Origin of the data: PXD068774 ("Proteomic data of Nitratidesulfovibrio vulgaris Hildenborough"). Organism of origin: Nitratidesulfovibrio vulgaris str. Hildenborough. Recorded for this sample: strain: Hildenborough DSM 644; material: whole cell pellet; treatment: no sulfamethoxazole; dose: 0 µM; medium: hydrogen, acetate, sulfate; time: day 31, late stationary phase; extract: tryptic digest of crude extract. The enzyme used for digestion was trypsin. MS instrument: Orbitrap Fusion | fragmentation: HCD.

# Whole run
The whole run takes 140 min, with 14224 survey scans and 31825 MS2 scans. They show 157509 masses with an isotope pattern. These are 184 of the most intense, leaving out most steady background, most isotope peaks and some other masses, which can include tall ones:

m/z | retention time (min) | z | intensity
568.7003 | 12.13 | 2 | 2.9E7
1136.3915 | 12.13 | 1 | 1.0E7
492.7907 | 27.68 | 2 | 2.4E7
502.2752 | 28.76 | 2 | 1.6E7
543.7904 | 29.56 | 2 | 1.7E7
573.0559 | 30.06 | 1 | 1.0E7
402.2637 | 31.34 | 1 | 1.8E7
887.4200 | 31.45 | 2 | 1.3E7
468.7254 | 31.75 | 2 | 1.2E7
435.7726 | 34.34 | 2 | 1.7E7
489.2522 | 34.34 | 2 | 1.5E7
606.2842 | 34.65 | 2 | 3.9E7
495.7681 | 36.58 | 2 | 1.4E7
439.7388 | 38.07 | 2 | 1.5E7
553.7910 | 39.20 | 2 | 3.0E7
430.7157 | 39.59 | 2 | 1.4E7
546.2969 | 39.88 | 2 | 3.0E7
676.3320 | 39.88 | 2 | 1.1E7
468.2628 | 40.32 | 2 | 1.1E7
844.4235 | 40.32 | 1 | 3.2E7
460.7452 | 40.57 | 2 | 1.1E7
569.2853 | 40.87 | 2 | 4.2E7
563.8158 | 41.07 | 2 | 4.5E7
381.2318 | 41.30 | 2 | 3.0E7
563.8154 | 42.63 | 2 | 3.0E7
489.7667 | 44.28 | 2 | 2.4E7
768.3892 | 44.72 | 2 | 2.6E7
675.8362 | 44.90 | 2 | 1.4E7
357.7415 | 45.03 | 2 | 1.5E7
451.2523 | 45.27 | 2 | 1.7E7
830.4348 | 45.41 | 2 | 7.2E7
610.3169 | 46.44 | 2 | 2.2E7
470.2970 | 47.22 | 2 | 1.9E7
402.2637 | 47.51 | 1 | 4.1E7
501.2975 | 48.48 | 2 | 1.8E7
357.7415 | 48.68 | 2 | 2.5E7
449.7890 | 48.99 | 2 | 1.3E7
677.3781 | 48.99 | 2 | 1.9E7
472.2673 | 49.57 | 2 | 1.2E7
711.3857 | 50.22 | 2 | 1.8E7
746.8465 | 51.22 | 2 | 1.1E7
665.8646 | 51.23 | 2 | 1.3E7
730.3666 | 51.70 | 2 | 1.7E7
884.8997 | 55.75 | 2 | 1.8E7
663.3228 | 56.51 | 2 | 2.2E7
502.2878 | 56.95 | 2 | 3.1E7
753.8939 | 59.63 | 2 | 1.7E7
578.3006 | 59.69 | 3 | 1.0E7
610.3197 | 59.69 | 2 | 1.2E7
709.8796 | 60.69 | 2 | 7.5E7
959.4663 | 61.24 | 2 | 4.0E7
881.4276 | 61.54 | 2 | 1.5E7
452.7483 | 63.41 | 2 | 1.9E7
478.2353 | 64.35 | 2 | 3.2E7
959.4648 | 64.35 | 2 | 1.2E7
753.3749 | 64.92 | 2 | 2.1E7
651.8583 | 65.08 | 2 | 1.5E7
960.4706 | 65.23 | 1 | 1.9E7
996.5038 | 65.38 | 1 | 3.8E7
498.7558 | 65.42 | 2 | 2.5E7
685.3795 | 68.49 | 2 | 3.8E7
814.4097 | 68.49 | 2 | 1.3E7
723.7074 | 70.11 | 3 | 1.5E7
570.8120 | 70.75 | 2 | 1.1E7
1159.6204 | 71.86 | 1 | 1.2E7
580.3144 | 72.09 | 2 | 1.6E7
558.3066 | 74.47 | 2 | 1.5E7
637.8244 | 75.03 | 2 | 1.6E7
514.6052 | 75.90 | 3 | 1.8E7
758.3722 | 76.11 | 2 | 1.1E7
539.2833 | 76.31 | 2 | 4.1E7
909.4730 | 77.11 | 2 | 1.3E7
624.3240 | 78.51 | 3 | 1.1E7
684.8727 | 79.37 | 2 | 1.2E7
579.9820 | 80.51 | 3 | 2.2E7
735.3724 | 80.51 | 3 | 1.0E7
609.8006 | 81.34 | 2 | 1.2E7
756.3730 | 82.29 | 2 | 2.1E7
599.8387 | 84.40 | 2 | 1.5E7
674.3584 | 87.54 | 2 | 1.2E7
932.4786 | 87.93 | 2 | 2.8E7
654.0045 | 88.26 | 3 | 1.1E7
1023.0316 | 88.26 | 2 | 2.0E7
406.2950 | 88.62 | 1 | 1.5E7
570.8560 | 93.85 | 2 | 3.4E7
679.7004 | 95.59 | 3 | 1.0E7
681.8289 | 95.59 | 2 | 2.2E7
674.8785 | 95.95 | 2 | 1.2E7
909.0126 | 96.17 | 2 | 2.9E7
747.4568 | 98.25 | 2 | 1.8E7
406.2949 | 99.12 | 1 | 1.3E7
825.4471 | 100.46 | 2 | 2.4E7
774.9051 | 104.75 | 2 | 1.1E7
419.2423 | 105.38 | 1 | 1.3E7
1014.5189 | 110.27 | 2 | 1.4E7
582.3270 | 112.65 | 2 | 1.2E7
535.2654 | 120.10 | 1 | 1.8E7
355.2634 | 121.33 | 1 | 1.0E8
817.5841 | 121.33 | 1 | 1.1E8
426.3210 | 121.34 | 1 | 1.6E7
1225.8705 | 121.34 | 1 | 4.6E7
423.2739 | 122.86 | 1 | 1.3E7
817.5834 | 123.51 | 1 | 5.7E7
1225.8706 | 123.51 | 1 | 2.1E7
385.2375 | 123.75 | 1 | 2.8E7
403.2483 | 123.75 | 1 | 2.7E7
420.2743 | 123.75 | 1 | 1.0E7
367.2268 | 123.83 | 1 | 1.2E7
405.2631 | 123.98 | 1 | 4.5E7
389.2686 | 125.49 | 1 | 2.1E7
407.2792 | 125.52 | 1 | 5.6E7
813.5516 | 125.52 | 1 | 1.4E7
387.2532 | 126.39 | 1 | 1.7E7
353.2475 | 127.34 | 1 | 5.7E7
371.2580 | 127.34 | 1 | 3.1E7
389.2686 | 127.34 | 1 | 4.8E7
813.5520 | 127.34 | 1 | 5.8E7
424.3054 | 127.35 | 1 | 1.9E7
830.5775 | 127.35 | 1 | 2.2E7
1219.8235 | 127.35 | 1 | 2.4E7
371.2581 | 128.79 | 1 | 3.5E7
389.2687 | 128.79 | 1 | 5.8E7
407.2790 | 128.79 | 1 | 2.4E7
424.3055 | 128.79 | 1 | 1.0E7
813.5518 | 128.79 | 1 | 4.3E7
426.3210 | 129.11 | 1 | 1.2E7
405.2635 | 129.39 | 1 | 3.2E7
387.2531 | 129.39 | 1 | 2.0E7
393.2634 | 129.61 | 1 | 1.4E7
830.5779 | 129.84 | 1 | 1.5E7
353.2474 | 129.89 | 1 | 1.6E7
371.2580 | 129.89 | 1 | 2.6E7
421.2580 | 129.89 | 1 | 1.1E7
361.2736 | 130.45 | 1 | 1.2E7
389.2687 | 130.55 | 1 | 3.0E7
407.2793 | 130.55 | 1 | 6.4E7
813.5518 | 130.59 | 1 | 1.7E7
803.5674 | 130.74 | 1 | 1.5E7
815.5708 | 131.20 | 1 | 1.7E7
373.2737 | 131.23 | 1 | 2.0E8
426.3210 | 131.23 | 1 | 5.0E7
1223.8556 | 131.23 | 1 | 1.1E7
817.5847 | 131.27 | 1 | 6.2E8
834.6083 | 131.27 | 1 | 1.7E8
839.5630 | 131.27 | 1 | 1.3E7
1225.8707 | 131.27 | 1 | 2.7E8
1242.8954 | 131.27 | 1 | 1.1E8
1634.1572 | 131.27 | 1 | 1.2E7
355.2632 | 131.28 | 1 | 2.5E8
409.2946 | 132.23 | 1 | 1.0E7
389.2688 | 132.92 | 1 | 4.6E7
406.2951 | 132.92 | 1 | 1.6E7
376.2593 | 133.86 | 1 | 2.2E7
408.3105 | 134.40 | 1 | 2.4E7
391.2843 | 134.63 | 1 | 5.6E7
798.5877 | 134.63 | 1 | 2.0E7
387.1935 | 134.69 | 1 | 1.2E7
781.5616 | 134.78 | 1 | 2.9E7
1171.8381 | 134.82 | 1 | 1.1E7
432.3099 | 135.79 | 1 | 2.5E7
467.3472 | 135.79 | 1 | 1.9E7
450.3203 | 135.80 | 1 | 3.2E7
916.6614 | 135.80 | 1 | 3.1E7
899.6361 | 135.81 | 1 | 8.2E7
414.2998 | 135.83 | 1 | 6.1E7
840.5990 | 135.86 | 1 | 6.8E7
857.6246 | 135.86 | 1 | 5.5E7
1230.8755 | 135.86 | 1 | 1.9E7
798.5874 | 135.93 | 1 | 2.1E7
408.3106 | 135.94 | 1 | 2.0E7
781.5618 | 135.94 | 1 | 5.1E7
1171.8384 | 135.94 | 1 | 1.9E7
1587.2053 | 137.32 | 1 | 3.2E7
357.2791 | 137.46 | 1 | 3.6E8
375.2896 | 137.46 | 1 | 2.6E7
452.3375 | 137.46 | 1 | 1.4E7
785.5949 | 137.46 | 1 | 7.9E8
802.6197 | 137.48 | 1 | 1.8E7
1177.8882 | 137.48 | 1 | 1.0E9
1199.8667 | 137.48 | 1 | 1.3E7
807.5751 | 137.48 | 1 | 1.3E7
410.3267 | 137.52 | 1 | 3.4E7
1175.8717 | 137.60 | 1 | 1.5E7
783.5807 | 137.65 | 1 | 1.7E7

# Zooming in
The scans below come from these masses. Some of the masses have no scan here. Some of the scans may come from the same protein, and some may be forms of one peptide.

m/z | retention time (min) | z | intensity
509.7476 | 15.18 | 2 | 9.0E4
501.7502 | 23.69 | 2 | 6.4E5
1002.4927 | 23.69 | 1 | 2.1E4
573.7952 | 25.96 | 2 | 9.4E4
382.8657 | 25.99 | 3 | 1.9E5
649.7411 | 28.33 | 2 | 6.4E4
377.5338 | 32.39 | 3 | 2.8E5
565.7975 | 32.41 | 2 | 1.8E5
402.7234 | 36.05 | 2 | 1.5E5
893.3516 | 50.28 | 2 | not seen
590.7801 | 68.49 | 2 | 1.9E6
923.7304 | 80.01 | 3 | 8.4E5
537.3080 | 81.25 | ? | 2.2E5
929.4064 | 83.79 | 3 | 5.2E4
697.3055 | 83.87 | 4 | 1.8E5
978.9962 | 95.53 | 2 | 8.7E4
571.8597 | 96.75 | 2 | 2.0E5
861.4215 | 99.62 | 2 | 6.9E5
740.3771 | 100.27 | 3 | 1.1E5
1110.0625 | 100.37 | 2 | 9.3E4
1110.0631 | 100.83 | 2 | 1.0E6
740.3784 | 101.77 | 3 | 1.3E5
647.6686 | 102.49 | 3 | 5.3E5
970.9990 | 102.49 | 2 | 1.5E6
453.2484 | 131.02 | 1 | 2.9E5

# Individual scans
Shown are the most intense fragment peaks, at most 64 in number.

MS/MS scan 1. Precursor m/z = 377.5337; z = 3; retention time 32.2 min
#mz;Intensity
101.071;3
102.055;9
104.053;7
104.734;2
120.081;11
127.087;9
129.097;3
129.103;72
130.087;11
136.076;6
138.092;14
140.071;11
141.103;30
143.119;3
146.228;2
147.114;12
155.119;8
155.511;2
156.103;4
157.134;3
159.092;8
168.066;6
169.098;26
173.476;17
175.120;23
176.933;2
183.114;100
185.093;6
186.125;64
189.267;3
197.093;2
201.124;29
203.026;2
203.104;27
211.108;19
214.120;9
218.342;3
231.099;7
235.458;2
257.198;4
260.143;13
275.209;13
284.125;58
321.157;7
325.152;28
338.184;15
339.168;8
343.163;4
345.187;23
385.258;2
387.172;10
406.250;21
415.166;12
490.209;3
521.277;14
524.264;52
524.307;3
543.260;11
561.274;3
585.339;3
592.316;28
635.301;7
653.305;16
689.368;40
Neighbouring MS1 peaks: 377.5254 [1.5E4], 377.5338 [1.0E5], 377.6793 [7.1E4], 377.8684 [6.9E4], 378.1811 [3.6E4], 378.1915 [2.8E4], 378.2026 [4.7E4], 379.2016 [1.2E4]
Rank 1: EVNVPADMKK (0.99)
From: Heterodisulfide reductase, iron-sulfur-binding subunit, putative (DVU_0849, Q72DT0)
Peaks accounted for: y1 = 147.114; y2 = 275.209; y3 = 406.250; y4 = 521.277; y5 = 592.316; y6 = 689.368; y6++ = 345.187; b3 = 343.163; y1-H2O = 129.103; y1-NH3 = 130.087; y2-H2O = 257.198; b2-H2O = 211.108; b3-H2O = 325.152; a1 = 102.055; a2 = 201.124; internal PAD = 284.125; internal PADM = 415.166; internal PADMK = 543.260; immonium M = 104.053

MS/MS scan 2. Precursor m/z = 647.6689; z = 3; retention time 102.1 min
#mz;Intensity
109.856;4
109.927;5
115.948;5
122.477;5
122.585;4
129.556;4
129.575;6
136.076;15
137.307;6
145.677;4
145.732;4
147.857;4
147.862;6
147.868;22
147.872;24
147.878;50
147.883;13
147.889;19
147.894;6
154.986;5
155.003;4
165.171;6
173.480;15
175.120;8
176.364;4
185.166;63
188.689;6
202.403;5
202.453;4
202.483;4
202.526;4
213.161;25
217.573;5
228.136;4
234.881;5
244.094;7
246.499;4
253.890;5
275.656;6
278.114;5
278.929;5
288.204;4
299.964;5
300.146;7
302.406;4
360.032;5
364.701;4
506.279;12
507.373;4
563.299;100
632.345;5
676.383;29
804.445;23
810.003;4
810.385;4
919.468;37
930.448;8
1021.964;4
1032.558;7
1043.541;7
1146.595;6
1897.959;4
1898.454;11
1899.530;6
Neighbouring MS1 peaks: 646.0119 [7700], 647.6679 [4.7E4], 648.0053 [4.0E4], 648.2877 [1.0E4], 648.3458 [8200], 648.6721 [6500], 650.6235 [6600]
Rank 1: VISFANYNIDQIGSMIR (0.99)
From: Heterodisulfide reductase, iron-sulfur-binding subunit, putative (DVU_0849, Q72DT0)
Peaks accounted for: y1 = 175.120; y2 = 288.204; y4 = 506.279; y5 = 563.299; y6 = 676.383; y7 = 804.445; y8 = 919.468; y9 = 1032.558; y10 = 1146.595; b2 = 213.161; b6 = 632.345; a2 = 185.166; internal NI = 228.136; internal DQ = 244.094; internal NY = 278.114; immonium Y = 136.076

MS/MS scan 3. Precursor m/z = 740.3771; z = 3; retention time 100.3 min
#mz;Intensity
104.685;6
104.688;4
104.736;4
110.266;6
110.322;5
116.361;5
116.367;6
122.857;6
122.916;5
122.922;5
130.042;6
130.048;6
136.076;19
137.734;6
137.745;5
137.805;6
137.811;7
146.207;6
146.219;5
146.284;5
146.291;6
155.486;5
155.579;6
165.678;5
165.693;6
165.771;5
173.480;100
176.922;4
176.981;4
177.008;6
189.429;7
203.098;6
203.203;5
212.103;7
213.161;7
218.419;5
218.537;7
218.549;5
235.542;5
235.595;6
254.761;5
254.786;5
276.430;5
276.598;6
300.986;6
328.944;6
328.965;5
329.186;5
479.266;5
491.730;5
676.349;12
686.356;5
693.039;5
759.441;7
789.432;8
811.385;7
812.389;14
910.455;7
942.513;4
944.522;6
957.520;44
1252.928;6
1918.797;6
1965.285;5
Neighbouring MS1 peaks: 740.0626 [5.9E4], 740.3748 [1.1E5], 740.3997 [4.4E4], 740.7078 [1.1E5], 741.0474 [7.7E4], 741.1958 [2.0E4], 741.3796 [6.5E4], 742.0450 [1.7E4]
Rank 1: VIILAC[Carbamidomethyl]ENDAYPALDMAALR (0.60) / anything else (0.40)
From: Heterodisulfide reductase, iron-sulfur-binding subunit, putative (DVU_0849, Q72DT0), if the peptide is right
Peaks accounted for: y6 = 676.349; y7 = 789.432; y9 = 957.520; y9++ = 479.266; b2 = 213.161; immonium Y = 136.076

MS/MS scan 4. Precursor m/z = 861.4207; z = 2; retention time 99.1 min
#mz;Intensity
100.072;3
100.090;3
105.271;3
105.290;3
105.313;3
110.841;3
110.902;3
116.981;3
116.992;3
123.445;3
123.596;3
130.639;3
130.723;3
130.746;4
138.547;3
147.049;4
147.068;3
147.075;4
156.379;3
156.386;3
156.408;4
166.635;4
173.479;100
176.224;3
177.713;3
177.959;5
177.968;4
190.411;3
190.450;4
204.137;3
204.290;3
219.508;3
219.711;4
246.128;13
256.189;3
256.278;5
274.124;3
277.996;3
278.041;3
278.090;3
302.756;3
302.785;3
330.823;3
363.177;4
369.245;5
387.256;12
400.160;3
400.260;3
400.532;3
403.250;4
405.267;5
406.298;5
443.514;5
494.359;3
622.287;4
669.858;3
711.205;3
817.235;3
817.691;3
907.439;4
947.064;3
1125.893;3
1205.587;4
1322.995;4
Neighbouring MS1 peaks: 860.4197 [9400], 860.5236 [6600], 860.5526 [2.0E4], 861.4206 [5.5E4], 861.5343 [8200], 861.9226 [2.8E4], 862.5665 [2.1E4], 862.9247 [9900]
Rank 1: C[Carbamidomethyl]LGSVNAIWVADAMSK (0.90)
From: Heterodisulfide reductase, iron-sulfur-binding subunit, putative (DVU_0849, Q72DT0)
Peaks accounted for: y6 = 622.287; y8 = 907.439; y11 = 1205.587; b2 = 274.124; b4-H2O = 400.160; a2 = 246.128

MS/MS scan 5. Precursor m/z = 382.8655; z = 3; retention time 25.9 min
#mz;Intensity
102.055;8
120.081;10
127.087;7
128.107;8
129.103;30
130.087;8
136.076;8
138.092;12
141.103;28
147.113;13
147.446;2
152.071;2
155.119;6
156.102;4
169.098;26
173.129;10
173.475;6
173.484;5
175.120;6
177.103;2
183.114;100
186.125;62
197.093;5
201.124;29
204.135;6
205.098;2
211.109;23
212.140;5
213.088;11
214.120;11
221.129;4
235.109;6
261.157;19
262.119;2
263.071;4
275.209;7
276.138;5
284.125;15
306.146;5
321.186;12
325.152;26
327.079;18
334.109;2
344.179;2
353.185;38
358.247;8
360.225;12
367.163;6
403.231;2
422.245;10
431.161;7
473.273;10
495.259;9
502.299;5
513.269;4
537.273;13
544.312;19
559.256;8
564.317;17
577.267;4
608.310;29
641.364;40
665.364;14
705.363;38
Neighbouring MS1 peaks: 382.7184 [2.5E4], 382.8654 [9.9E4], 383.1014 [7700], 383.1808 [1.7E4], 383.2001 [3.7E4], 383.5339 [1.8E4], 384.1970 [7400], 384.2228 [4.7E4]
Compared with scan 1, this peptide measures about 16.00 Da heavier. Shared peaks include scan 1's y1 and y2. Shifted by that mass, divided by the ion's charge: that scan's y3 to 422.245, y4 to 537.273, y5 to 608.310, y6 to 705.363, y6++ to 353.185.
Rank 1: EVNVPADM[Oxidation]KK (0.99)
From: Heterodisulfide reductase, iron-sulfur-binding subunit, putative (DVU_0849, Q72DT0)
Peaks accounted for: y1 = 147.113; y2 = 275.209; y3 = 422.245; y4 = 537.273; y5 = 608.310; y6 = 705.363; y6++ = 353.185; y1-H2O = 129.103; y1-NH3 = 130.087; y3-CH4SO = 358.247; y4-CH4SO = 473.273; y5-CH4SO = 544.312; y6-CH4SO = 641.364; y6-CH4SO++ = 321.186; y6-H2O++ = 344.179; b2-H2O = 211.109; b3-H2O = 325.152; a1 = 102.055; a2 = 201.124; internal PAD = 284.125; internal ADM[Oxidation] = 334.109; internal PADM[Oxidation] = 431.161; internal PADM[Oxidation]K = 559.256
Probably mixed in: VTGFVGGK/2 at m/z 382.72, with y2 = 204.135; y3 = 261.157; y4 = 360.225; y6 = 564.317; y7 = 665.364

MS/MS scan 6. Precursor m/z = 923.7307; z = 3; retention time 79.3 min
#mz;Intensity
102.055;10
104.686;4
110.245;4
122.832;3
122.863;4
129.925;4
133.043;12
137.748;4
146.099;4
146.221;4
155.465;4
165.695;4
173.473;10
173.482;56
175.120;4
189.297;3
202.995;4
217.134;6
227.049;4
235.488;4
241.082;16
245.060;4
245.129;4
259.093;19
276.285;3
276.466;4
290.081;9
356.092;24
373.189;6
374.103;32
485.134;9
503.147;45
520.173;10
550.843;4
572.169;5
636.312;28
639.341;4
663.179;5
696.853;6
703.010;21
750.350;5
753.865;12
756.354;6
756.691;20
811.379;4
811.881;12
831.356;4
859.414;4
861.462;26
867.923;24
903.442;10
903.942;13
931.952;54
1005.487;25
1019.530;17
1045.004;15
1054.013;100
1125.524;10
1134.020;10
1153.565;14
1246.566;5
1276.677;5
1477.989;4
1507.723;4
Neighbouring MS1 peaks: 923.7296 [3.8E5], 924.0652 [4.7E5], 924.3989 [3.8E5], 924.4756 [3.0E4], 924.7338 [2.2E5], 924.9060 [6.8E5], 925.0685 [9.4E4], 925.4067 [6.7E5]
Rank 1: C[Pyro-carbamidomethyl]TEEC[Carbamidomethyl]PFGALDDDEKGTPKPNYSR (0.75) / anything else (0.25)
From: Heterodisulfide reductase, iron-sulfur-binding subunit, putative (DVU_0849, Q72DT0), if the peptide is right
Peaks accounted for: y1 = 175.120; y5 = 636.312; y7 = 861.462; y9 = 1019.530; y11 = 1276.677; y13++ = 753.865; y14++ = 811.379; y15++ = 867.923; y16++ = 903.442; y17++ = 931.952; y18++ = 1005.487; y19++ = 1054.013; y20++ = 1134.020; b2 = 245.060; b3 = 374.103; b4 = 503.147; b5 = 663.179; y2-NH3 = 245.129; y15-NH3++ = 859.414; y19-H2O++ = 1045.004; y20-NH3++ = 1125.524; b2-H2O = 227.049; b3-H2O = 356.092; b4-H2O = 485.134; internal EE-H2O = 241.082; internal EE = 259.093; internal EC[Carbamidomethyl] = 290.081; internal PFGA = 373.189; internal TEEC[Carbamidomethyl] = 520.173; immonium E = 102.055; immonium C(cam) = 133.043; y16++ isotope = 903.942

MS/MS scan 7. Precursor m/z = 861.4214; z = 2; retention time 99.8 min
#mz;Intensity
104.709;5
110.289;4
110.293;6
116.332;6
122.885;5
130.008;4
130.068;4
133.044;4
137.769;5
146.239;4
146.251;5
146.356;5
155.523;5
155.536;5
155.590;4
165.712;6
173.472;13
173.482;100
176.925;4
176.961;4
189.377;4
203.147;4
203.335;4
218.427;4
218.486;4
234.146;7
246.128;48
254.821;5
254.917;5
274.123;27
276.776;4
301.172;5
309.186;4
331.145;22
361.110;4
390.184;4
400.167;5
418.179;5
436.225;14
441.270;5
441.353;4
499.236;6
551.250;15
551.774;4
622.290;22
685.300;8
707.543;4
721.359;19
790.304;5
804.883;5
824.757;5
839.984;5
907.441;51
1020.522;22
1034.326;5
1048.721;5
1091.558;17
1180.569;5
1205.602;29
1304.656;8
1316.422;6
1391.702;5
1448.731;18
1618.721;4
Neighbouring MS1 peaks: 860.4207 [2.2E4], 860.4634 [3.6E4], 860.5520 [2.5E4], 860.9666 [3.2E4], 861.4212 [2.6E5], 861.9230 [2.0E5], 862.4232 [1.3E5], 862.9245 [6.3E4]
The same precursor as scan 4. Recurring here: that scan's b2, y6, y8 and y11.
Rank 1: C[Carbamidomethyl]LGSVNAIWVADAMSK (0.99)
From: Heterodisulfide reductase, iron-sulfur-binding subunit, putative (DVU_0849, Q72DT0)
Peaks accounted for: y2 = 234.146; y4 = 436.225; y5 = 551.250; y6 = 622.290; y7 = 721.359; y8 = 907.441; y9 = 1020.522; y10 = 1091.558; y11 = 1205.602; y13 = 1391.702; y14 = 1448.731; b2 = 274.123; b3 = 331.145; b4 = 418.179; b4-H2O = 400.167; b5-H2O = 499.236; b7-NH3 = 685.300; a1 = 133.044; a2 = 246.128; a4 = 390.184

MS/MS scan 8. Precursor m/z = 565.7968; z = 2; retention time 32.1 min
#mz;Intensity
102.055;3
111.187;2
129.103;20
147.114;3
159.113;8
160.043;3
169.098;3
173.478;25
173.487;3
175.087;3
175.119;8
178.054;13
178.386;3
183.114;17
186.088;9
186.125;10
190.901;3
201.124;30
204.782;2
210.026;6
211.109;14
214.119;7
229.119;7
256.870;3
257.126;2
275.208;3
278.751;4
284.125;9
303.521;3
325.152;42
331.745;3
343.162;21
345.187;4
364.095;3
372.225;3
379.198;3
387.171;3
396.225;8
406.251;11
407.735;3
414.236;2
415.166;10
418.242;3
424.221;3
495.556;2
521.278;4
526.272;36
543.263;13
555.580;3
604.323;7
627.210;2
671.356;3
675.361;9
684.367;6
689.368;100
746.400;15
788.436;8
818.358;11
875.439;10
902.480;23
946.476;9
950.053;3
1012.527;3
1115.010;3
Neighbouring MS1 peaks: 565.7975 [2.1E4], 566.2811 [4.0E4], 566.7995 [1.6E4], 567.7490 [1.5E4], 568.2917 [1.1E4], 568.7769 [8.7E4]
The same neutral mass as scan 1, at another charge and at about the same time. The peaks in common include scan 1's b3, y1, y2, y3, y4, y6 and y6++.
Rank 1: EVNVPADMKK (0.99)
From: Heterodisulfide reductase, iron-sulfur-binding subunit, putative (DVU_0849, Q72DT0)
Peaks accounted for: y1 = 147.114; y2 = 275.208; y3 = 406.251; y4 = 521.278; y6 = 689.368; y6++ = 345.187; y7 = 788.436; y8 = 902.480; b2 = 229.119; b3 = 343.162; y1-H2O = 129.103; y6-H2O = 671.356; b2-H2O = 211.109; b3-H2O = 325.152; b4-H2O = 424.221; a1 = 102.055; a2 = 201.124; internal PA = 169.098; internal VN-CO = 186.125; internal VN = 214.119; internal PAD = 284.125; internal PADM = 415.166; internal PADMK = 543.263
Probably mixed in: ANAEAAWTAAR/2 at m/z 566.28, with y1 = 175.119; b2 = 186.088; b3 = 257.126; y4 = 418.242; y5 = 604.323; y6 = 675.361; y7 = 746.400; y8 = 875.439; y9 = 946.476

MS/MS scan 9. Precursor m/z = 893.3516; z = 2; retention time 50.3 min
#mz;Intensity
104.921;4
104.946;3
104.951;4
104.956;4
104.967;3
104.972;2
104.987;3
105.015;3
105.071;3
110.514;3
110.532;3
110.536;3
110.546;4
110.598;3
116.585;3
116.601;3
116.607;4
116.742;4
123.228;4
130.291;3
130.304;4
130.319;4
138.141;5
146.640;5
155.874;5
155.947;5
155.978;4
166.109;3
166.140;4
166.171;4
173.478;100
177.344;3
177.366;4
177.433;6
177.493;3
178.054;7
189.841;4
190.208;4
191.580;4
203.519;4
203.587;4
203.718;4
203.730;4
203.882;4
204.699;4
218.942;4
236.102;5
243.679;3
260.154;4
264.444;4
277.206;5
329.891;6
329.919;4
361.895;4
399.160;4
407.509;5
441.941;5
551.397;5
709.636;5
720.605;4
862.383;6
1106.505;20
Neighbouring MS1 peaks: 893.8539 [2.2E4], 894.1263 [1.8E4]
Rank 1: C[Carbamidomethyl]TEEC[Carbamidomethyl]PFGALDDDEK (0.60) / anything else (0.40)
From: Heterodisulfide reductase, iron-sulfur-binding subunit, putative (DVU_0849, Q72DT0), if the peptide is right
Peaks accounted for: y8 = 862.383; y10 = 1106.505

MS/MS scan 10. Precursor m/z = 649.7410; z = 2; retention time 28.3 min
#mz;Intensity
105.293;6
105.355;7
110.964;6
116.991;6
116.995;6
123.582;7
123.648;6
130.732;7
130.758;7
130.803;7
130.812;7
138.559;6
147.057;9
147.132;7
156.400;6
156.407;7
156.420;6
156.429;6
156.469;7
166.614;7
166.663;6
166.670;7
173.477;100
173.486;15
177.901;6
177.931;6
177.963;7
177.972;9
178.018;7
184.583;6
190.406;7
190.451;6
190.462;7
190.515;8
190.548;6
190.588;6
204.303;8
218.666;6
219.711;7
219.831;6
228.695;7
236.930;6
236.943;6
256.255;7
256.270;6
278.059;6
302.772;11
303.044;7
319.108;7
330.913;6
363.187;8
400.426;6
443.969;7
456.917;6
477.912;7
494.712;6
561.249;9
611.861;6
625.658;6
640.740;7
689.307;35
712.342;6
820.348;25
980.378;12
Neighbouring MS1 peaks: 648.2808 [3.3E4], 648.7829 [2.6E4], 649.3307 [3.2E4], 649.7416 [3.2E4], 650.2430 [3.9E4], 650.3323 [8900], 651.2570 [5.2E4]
Rank 1: C[Carbamidomethyl]GTC[Carbamidomethyl]MGAC[Carbamidomethyl]PER (0.90)
From: Heterodisulfide reductase, iron-sulfur-binding subunit, putative (DVU_0849, Q72DT0)
Peaks accounted for: y4 = 561.249; y6 = 689.307; y7 = 820.348; y8 = 980.378; b3 = 319.108; p-H2O++ = 640.740

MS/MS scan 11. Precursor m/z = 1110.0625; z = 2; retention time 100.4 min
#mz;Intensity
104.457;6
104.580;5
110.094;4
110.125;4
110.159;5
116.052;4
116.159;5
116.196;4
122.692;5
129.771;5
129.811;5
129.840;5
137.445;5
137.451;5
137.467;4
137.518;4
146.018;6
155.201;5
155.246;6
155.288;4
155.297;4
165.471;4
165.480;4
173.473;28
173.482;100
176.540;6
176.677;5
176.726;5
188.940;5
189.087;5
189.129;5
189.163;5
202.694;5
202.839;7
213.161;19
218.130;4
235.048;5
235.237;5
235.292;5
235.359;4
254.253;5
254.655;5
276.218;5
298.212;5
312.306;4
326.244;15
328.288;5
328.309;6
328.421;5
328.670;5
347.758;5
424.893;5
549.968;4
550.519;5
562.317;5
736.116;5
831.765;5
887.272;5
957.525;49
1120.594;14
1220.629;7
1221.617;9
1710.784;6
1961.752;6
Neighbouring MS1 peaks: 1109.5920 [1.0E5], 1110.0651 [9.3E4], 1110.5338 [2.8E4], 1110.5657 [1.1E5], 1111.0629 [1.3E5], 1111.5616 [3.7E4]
Rank 1: VIILAC[Carbamidomethyl]ENDAYPALDMAALR (0.60) / anything else (0.40)
From: Heterodisulfide reductase, iron-sulfur-binding subunit, putative (DVU_0849, Q72DT0), if the peptide is right
Peaks accounted for: y9 = 957.525; y10 = 1120.594; b2 = 213.161; b3 = 326.244

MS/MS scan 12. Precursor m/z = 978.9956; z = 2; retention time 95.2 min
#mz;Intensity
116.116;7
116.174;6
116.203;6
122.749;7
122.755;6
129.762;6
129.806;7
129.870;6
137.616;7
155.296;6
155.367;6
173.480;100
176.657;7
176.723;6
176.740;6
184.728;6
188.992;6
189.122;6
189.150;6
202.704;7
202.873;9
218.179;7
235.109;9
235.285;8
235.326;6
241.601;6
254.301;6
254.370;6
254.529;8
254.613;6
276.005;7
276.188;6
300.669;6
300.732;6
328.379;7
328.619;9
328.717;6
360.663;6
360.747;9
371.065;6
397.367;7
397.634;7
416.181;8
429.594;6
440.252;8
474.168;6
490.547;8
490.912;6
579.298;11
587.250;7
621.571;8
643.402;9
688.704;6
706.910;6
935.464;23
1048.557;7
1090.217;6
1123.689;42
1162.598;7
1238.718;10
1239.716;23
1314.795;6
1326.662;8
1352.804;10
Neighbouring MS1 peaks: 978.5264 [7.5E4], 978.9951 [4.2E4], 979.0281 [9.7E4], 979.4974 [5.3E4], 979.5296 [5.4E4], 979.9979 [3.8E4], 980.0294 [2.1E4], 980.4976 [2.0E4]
Against scan 2, the neutral mass is about 15.99 Da heavier. Shifted by that mass: scan 2's y5 to 579.298, y8 to 935.464, y9 to 1048.557, y10 to 1162.598.
Rank 1: VISFANYNIDQIGSM[Oxidation]IR (0.90)
From: Heterodisulfide reductase, iron-sulfur-binding subunit, putative (DVU_0849, Q72DT0)
Peaks accounted for: y5 = 579.298; y8 = 935.464; y9 = 1048.557; y10 = 1162.598

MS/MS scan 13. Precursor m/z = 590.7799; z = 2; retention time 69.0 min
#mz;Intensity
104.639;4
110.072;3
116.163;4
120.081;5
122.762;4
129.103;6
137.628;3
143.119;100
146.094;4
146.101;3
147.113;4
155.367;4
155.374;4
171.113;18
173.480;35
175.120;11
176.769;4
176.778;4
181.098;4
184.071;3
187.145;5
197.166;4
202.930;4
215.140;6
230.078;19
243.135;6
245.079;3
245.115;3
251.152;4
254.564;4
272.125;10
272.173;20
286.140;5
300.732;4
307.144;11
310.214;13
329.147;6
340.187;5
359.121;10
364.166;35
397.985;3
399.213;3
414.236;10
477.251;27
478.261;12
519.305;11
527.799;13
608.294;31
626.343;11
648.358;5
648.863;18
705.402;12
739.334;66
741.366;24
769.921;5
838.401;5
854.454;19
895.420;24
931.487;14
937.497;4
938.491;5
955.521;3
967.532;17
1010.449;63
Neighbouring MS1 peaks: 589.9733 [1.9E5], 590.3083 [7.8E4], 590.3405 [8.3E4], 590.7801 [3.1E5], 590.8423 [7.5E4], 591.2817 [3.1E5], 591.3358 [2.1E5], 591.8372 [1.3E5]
Rank 1: GIDGVMMLGC[Carbamidomethyl]K (0.99)
From: Heterodisulfide reductase, iron-sulfur-binding subunit, putative (DVU_0849, Q72DT0)
Peaks accounted for: y1 = 147.113; y2 = 307.144; y3 = 364.166; y4 = 477.251; y5 = 608.294; y6 = 739.334; y7 = 838.401; y8 = 895.420; y9 = 1010.449; b2 = 171.113; b3 = 286.140; y1-H2O = 129.103; a2 = 143.119; internal DGV = 272.125

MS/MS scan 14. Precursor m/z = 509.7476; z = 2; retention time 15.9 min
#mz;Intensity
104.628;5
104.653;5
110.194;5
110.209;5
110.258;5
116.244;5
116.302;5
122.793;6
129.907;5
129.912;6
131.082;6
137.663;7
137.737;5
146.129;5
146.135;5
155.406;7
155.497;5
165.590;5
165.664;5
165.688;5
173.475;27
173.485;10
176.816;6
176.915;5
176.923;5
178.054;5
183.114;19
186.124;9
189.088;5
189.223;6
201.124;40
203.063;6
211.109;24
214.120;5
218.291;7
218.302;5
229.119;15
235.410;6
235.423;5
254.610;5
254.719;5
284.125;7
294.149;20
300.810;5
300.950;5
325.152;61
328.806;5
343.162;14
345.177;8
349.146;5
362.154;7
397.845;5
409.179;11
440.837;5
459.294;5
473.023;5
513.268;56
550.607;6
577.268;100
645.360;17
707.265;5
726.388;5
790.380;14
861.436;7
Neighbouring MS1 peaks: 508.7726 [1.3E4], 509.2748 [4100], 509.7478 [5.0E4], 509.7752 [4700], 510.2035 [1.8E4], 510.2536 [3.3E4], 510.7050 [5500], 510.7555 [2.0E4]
Relative to scan 5, this peptide measures about 128.09 Da lighter. Moved by the same mass: that scan's y3 to 294.149 (y2 here), y4 to 409.179 (y3 here), y6 to 577.268 (y5 here).
Rank 1: EVNVPADM[Oxidation]K (0.99)
From: Heterodisulfide reductase, iron-sulfur-binding subunit, putative (DVU_0849, Q72DT0)
Peaks accounted for: y2 = 294.149; y3 = 409.179; y5 = 577.268; y7 = 790.380; b2 = 229.119; b3 = 343.162; y3-CH4SO = 345.177; y5-CH4SO = 513.268; b2-H2O = 211.109; b3-H2O = 325.152; a2 = 201.124; internal VN-CO = 186.124; internal VN = 214.120; internal PAD = 284.125

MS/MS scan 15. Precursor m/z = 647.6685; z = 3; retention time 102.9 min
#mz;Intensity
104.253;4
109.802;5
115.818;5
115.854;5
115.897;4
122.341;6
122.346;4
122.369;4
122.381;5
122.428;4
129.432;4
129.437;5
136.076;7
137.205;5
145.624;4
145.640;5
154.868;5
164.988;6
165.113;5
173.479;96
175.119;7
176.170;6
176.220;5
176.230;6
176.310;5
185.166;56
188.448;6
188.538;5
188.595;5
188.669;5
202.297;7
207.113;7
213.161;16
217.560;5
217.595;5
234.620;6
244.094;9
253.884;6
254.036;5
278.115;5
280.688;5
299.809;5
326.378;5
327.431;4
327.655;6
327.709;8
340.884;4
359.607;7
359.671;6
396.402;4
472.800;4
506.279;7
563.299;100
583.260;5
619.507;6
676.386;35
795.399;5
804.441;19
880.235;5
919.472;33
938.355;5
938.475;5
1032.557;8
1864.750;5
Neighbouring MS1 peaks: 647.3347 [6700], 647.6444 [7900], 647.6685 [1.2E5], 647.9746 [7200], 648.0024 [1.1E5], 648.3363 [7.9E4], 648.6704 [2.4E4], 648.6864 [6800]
Same precursor as scan 2. Recurring here: scan 2's b2, y1, y4, y5, y6, y7, y8 and y9.
Rank 1: VISFANYNIDQIGSMIR (0.99)
From: Heterodisulfide reductase, iron-sulfur-binding subunit, putative (DVU_0849, Q72DT0)
Peaks accounted for: y1 = 175.119; y4 = 506.279; y5 = 563.299; y6 = 676.386; y7 = 804.441; y8 = 919.472; y9 = 1032.557; b2 = 213.161; a2 = 185.166; internal DQ = 244.094; internal NY = 278.115; immonium Y = 136.076

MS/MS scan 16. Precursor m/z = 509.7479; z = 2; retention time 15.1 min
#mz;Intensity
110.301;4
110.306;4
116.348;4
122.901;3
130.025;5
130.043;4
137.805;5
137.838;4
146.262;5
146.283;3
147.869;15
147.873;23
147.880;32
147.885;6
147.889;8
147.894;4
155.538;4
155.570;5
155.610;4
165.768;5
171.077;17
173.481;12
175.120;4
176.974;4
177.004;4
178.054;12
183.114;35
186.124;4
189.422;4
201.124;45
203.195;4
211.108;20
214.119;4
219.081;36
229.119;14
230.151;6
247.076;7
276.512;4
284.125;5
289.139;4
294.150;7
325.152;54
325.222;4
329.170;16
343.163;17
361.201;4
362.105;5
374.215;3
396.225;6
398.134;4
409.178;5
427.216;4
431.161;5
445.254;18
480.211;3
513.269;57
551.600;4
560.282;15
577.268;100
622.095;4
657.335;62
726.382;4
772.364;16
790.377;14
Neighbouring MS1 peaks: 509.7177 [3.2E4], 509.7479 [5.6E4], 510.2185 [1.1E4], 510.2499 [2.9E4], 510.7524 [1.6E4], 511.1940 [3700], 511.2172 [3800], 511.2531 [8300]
Same precursor as scan 14. The peaks in common include scan 14's b2, b3, y2, y3, y5 and y7.
Rank 1: EVNVPADM[Oxidation]K (0.99)
From: Heterodisulfide reductase, iron-sulfur-binding subunit, putative (DVU_0849, Q72DT0)
Peaks accounted for: y2 = 294.150; y3 = 409.178; y4 = 480.211; y5 = 577.268; y5++ = 289.139; y7 = 790.377; b2 = 229.119; b3 = 343.163; y2-CH4SO = 230.151; y5-CH4SO = 513.269; y7-CH4SO = 726.382; y7-H2O = 772.364; b2-H2O = 211.108; b3-H2O = 325.152; a2 = 201.124; internal PAD = 284.125; internal PADM[Oxidation] = 431.161

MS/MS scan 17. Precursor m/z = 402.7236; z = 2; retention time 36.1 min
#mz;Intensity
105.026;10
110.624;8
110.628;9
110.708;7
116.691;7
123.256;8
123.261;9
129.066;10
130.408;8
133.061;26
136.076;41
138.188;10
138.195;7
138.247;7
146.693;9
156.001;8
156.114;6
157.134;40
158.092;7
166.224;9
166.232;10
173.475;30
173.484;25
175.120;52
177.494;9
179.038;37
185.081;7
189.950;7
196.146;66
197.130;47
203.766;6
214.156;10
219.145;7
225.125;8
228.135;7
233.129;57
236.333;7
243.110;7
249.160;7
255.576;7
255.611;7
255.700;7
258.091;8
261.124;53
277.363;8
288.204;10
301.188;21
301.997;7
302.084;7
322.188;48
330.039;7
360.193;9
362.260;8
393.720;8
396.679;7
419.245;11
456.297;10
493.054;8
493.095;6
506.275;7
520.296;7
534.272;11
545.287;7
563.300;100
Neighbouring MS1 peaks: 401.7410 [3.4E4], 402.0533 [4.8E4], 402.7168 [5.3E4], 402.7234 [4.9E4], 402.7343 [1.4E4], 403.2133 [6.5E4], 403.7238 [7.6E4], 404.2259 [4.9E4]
Against scan 15, this peptide measures about 1136.55 Da lighter. The peaks in common include that scan's y1, y4 and y5.
Rank 1: QIGSMIR (0.98)
From: Heterodisulfide reductase, iron-sulfur-binding subunit, putative (DVU_0849, Q72DT0)
Peaks accounted for: y1 = 175.120; y2 = 288.204; y3 = 419.245; y4 = 506.275; y5 = 563.300; y1-NH3 = 158.092; y5-H2O = 545.287; b2-NH3 = 225.125; a2 = 214.156; p-H2O++ = 393.720

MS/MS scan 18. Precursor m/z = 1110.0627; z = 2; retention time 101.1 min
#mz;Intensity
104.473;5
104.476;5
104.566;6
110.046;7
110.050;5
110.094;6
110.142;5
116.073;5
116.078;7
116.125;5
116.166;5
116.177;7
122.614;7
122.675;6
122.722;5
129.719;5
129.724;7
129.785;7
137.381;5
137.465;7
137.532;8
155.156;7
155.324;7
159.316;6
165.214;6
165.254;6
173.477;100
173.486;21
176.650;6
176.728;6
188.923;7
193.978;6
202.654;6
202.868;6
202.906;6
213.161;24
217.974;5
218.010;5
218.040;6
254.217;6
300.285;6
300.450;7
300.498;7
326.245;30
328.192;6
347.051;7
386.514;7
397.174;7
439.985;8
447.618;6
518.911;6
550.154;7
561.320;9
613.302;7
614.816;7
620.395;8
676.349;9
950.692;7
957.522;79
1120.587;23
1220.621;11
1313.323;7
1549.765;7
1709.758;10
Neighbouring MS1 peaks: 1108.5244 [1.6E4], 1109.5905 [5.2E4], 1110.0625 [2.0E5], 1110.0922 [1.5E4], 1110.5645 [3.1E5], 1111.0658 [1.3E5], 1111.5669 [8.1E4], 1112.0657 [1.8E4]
Rank 1: VIILAC[Carbamidomethyl]ENDAYPALDMAALR (0.90)
From: Heterodisulfide reductase, iron-sulfur-binding subunit, putative (DVU_0849, Q72DT0)
Peaks accounted for: y5 = 561.320; y6 = 676.349; y9 = 957.522; y10 = 1120.587; y15 = 1709.758; b2 = 213.161; b3 = 326.245

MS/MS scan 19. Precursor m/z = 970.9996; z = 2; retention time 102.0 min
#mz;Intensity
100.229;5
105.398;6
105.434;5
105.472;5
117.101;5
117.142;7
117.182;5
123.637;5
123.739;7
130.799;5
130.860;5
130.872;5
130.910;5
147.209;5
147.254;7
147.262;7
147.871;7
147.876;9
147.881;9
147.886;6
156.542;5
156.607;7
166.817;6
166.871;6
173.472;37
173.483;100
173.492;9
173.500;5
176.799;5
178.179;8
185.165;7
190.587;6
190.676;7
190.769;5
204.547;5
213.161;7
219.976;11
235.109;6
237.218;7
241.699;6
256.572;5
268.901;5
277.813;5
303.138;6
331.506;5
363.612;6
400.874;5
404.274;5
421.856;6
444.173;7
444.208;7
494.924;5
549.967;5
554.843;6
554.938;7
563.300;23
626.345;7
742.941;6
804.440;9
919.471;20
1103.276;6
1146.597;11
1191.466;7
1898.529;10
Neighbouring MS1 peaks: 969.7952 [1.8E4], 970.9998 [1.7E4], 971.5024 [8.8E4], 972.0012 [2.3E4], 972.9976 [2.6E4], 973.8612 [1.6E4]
Same neutral mass as scan 2, in a different charge state and at about the same time. Shared peaks include scan 2's b2, y5, y7, y8 and y10.
Rank 1: VISFANYNIDQIGSMIR (0.90)
From: Heterodisulfide reductase, iron-sulfur-binding subunit, putative (DVU_0849, Q72DT0)
Peaks accounted for: y5 = 563.300; y7 = 804.440; y8 = 919.471; y10 = 1146.597; b2 = 213.161; a2 = 185.165

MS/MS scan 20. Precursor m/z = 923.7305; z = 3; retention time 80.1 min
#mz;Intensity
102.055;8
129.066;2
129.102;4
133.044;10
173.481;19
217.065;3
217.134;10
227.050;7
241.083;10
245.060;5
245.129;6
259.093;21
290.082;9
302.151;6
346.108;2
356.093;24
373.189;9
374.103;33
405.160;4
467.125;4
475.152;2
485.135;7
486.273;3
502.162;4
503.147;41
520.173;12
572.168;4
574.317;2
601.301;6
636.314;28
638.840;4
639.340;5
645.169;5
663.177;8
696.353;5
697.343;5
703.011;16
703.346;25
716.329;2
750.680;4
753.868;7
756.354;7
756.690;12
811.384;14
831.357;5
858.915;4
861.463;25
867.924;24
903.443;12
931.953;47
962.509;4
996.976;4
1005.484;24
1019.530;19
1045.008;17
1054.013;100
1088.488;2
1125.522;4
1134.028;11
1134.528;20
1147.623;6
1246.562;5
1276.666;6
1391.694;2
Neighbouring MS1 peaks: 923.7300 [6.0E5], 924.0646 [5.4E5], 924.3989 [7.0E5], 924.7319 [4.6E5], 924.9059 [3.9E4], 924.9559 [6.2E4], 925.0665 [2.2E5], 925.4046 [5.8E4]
Rank 1: C[Pyro-carbamidomethyl]TEEC[Carbamidomethyl]PFGALDDDEKGTPKPNYSR (0.75) / anything else (0.25)
From: Heterodisulfide reductase, iron-sulfur-binding subunit, putative (DVU_0849, Q72DT0), if the peptide is right
Peaks accounted for: y5 = 636.314; y7 = 861.463; y8 = 962.509; y9 = 1019.530; y10 = 1147.623; y10++ = 574.317; y11 = 1276.666; y11++ = 638.840; y12 = 1391.694; y12++ = 696.353; y13++ = 753.868; y14++ = 811.384; y15++ = 867.924; y16++ = 903.443; y17++ = 931.953; y18++ = 1005.484; y19++ = 1054.013; y20++ = 1134.028; b2 = 245.060; b3 = 374.103; b4 = 503.147; b5 = 663.177; y2-NH3 = 245.129; y15-H2O++ = 858.915; y18-NH3++ = 996.976; y19-H2O++ = 1045.008; y20-NH3++ = 1125.522; b2-H2O = 227.050; b3-H2O = 356.093; b4-H2O = 485.135; b5-H2O = 645.169; a2 = 217.065; a3 = 346.108; a4 = 475.152; internal GA = 129.066; internal EE-H2O = 241.083; internal EE = 259.093; internal EC[Carbamidomethyl] = 290.082; internal PFG = 302.151; internal PFGA = 373.189; internal C[Carbamidomethyl]PF = 405.160; internal PFGAL = 486.273; internal TEEC[Carbamidomethyl] = 520.173; internal PFGALD = 601.301; immonium E = 102.055; immonium C(cam) = 133.044; y11++ isotope = 639.340; y20++ isotope = 1134.528

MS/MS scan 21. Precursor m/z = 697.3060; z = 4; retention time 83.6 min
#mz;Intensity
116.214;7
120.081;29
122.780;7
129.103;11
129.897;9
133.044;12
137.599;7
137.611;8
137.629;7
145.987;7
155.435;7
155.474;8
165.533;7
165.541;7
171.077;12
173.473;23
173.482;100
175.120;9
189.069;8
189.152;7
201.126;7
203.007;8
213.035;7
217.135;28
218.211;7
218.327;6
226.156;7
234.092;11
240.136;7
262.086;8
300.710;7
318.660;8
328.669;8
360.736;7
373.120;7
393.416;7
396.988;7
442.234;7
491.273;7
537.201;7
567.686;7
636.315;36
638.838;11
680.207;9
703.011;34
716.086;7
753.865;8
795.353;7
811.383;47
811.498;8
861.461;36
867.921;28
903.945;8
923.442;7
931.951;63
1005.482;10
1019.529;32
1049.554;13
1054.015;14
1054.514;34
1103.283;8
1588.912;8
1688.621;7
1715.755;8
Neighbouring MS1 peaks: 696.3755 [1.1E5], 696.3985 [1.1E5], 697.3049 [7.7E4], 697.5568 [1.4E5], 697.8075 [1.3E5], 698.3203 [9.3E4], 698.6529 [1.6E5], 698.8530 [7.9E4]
Rank 1: C[Carbamidomethyl]TEEC[Carbamidomethyl]PFGALDDDEKGTPKPNYSR (0.99)
From: Heterodisulfide reductase, iron-sulfur-binding subunit, putative (DVU_0849, Q72DT0)
Peaks accounted for: y1 = 175.120; y5 = 636.315; y5++ = 318.660; y7 = 861.461; y9 = 1019.529; y11++ = 638.838; y13++ = 753.865; y14++ = 811.383; y15++ = 867.921; y17++ = 931.951; y18++ = 1005.482; y19++ = 1054.015; y19+++ = 703.011; b2 = 262.086; b5 = 680.207; y17-NH3++ = 923.442; b3-H2O = 373.120; a1 = 133.044; a2 = 234.092; internal PK = 226.156; immonium F = 120.081; y19++ isotope = 1054.514

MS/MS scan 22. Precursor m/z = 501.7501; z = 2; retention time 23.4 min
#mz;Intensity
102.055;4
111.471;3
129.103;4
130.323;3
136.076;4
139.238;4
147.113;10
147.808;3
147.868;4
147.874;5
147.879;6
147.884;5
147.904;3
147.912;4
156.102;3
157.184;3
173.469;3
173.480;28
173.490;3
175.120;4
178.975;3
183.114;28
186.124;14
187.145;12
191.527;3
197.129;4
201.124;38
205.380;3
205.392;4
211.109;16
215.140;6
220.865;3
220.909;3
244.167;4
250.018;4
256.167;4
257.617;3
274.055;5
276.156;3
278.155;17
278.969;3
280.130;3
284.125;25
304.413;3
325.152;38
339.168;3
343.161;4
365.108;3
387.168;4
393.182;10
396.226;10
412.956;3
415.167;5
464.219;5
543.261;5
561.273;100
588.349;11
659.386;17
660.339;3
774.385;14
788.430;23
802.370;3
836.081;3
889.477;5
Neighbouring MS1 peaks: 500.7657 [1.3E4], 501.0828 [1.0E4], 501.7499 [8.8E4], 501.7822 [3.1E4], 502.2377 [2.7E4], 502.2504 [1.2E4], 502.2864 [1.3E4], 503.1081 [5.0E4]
Compared with scan 14, the neutral mass is about 16.00 Da lighter. Recurring here: scan 14's b3. Moved by the same mass: scan 14's y2 to 278.155, y3 to 393.182, y5 to 561.273, y7 to 774.385.
Rank 1: EVNVPADMK (0.99)
From: Heterodisulfide reductase, iron-sulfur-binding subunit, putative (DVU_0849, Q72DT0)
Peaks accounted for: y1 = 147.113; y2 = 278.155; y3 = 393.182; y4 = 464.219; y5 = 561.273; y6 = 660.339; y7 = 774.385; b3 = 343.161; y1-H2O = 129.103; y5-H2O = 543.261; b2-H2O = 211.109; b3-H2O = 325.152; a1 = 102.055; a2 = 201.124; internal VP = 197.129; internal PAD = 284.125; internal PADM = 415.167
Probably mixed in: LTEATAQLR/2 at m/z 501.78, with y1 = 175.120; b2 = 215.140; y5 = 588.349; y6 = 659.386; y7 = 788.430; y8 = 889.477

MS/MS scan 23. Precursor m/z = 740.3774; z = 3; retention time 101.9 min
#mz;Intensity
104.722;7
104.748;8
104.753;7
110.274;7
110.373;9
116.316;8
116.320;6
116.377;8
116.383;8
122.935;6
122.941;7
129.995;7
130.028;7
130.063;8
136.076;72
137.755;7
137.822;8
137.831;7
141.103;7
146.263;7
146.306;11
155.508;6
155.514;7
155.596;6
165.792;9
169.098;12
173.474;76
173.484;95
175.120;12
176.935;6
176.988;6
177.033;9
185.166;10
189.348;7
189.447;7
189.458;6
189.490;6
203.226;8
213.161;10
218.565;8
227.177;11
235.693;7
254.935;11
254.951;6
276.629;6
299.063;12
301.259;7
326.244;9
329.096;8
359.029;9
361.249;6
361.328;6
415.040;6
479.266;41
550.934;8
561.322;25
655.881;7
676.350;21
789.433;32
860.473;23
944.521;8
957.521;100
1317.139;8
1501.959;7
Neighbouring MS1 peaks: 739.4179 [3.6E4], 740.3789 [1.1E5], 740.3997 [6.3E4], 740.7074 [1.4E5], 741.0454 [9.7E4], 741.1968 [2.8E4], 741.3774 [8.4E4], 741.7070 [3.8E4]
Same neutral mass as scan 18, in a different charge state. Shared peaks include that scan's b2, b3, y5, y6 and y9.
Rank 1: VIILAC[Carbamidomethyl]ENDAYPALDMAALR (0.90)
From: Heterodisulfide reductase, iron-sulfur-binding subunit, putative (DVU_0849, Q72DT0)
Peaks accounted for: y1 = 175.120; y5 = 561.322; y6 = 676.350; y7 = 789.433; y8 = 860.473; y9 = 957.521; y9++ = 479.266; b2 = 213.161; b3 = 326.244; a2 = 185.166; immonium Y = 136.076

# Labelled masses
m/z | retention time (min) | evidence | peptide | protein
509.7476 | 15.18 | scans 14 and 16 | EVNVPADM[Oxidation]K | Heterodisulfide reductase, iron-sulfur-binding subunit, putative (Q72DT0)
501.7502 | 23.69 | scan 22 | EVNVPADMK | Heterodisulfide reductase, iron-sulfur-binding subunit, putative (Q72DT0)
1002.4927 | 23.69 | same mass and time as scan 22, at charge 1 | EVNVPADMK | Heterodisulfide reductase, iron-sulfur-binding subunit, putative (Q72DT0)
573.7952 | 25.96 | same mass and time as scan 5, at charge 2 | EVNVPADM[Oxidation]KK | Heterodisulfide reductase, iron-sulfur-binding subunit, putative (Q72DT0)
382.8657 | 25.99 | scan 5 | EVNVPADM[Oxidation]KK | Heterodisulfide reductase, iron-sulfur-binding subunit, putative (Q72DT0)
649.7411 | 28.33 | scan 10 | C[Carbamidomethyl]GTC[Carbamidomethyl]MGAC[Carbamidomethyl]PER | Heterodisulfide reductase, iron-sulfur-binding subunit, putative (Q72DT0)
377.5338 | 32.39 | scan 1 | EVNVPADMKK | Heterodisulfide reductase, iron-sulfur-binding subunit, putative (Q72DT0)
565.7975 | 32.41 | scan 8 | EVNVPADMKK | Heterodisulfide reductase, iron-sulfur-binding subunit, putative (Q72DT0)
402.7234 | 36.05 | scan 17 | QIGSMIR | Heterodisulfide reductase, iron-sulfur-binding subunit, putative (Q72DT0)
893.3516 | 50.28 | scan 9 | C[Carbamidomethyl]TEEC[Carbamidomethyl]PFGALDDDEK (uncertain) | Heterodisulfide reductase, iron-sulfur-binding subunit, putative (Q72DT0), if the peptide is right
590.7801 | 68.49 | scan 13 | GIDGVMMLGC[Carbamidomethyl]K | Heterodisulfide reductase, iron-sulfur-binding subunit, putative (Q72DT0)
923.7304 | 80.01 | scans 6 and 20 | C[Pyro-carbamidomethyl]TEEC[Carbamidomethyl]PFGALDDDEKGTPKPNYSR (uncertain) | Heterodisulfide reductase, iron-sulfur-binding subunit, putative (Q72DT0), if the peptide is right
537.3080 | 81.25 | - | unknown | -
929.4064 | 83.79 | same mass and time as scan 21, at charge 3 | C[Carbamidomethyl]TEEC[Carbamidomethyl]PFGALDDDEKGTPKPNYSR | Heterodisulfide reductase, iron-sulfur-binding subunit, putative (Q72DT0)
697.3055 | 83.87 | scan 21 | C[Carbamidomethyl]TEEC[Carbamidomethyl]PFGALDDDEKGTPKPNYSR | Heterodisulfide reductase, iron-sulfur-binding subunit, putative (Q72DT0)
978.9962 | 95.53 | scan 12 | VISFANYNIDQIGSM[Oxidation]IR | Heterodisulfide reductase, iron-sulfur-binding subunit, putative (Q72DT0)
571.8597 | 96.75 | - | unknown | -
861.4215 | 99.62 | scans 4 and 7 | C[Carbamidomethyl]LGSVNAIWVADAMSK | Heterodisulfide reductase, iron-sulfur-binding subunit, putative (Q72DT0)
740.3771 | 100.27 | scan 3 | VIILAC[Carbamidomethyl]ENDAYPALDMAALR (uncertain) | Heterodisulfide reductase, iron-sulfur-binding subunit, putative (Q72DT0), if the peptide is right
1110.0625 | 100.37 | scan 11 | VIILAC[Carbamidomethyl]ENDAYPALDMAALR (uncertain) | Heterodisulfide reductase, iron-sulfur-binding subunit, putative (Q72DT0), if the peptide is right
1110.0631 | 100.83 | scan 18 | VIILAC[Carbamidomethyl]ENDAYPALDMAALR | Heterodisulfide reductase, iron-sulfur-binding subunit, putative (Q72DT0)
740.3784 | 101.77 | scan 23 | VIILAC[Carbamidomethyl]ENDAYPALDMAALR | Heterodisulfide reductase, iron-sulfur-binding subunit, putative (Q72DT0)
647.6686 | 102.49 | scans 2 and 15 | VISFANYNIDQIGSMIR | Heterodisulfide reductase, iron-sulfur-binding subunit, putative (Q72DT0)
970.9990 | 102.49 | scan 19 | VISFANYNIDQIGSMIR | Heterodisulfide reductase, iron-sulfur-binding subunit, putative (Q72DT0)
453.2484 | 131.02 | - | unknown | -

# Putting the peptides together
- Scans 1, 2, 4, 5, 7, 8, 10, 12, 13, 14, 15, 16, 17, 18, 19, 21, 22 and 23: 9 peptides of Heterodisulfide reductase, iron-sulfur-binding subunit, putative (DVU_0849, Q72DT0). These scans cover residues 557-580, 584-621, 626-645 and 660-686 of its 758 residues. Scans 3, 6, 9, 11 and 20 may belong here too.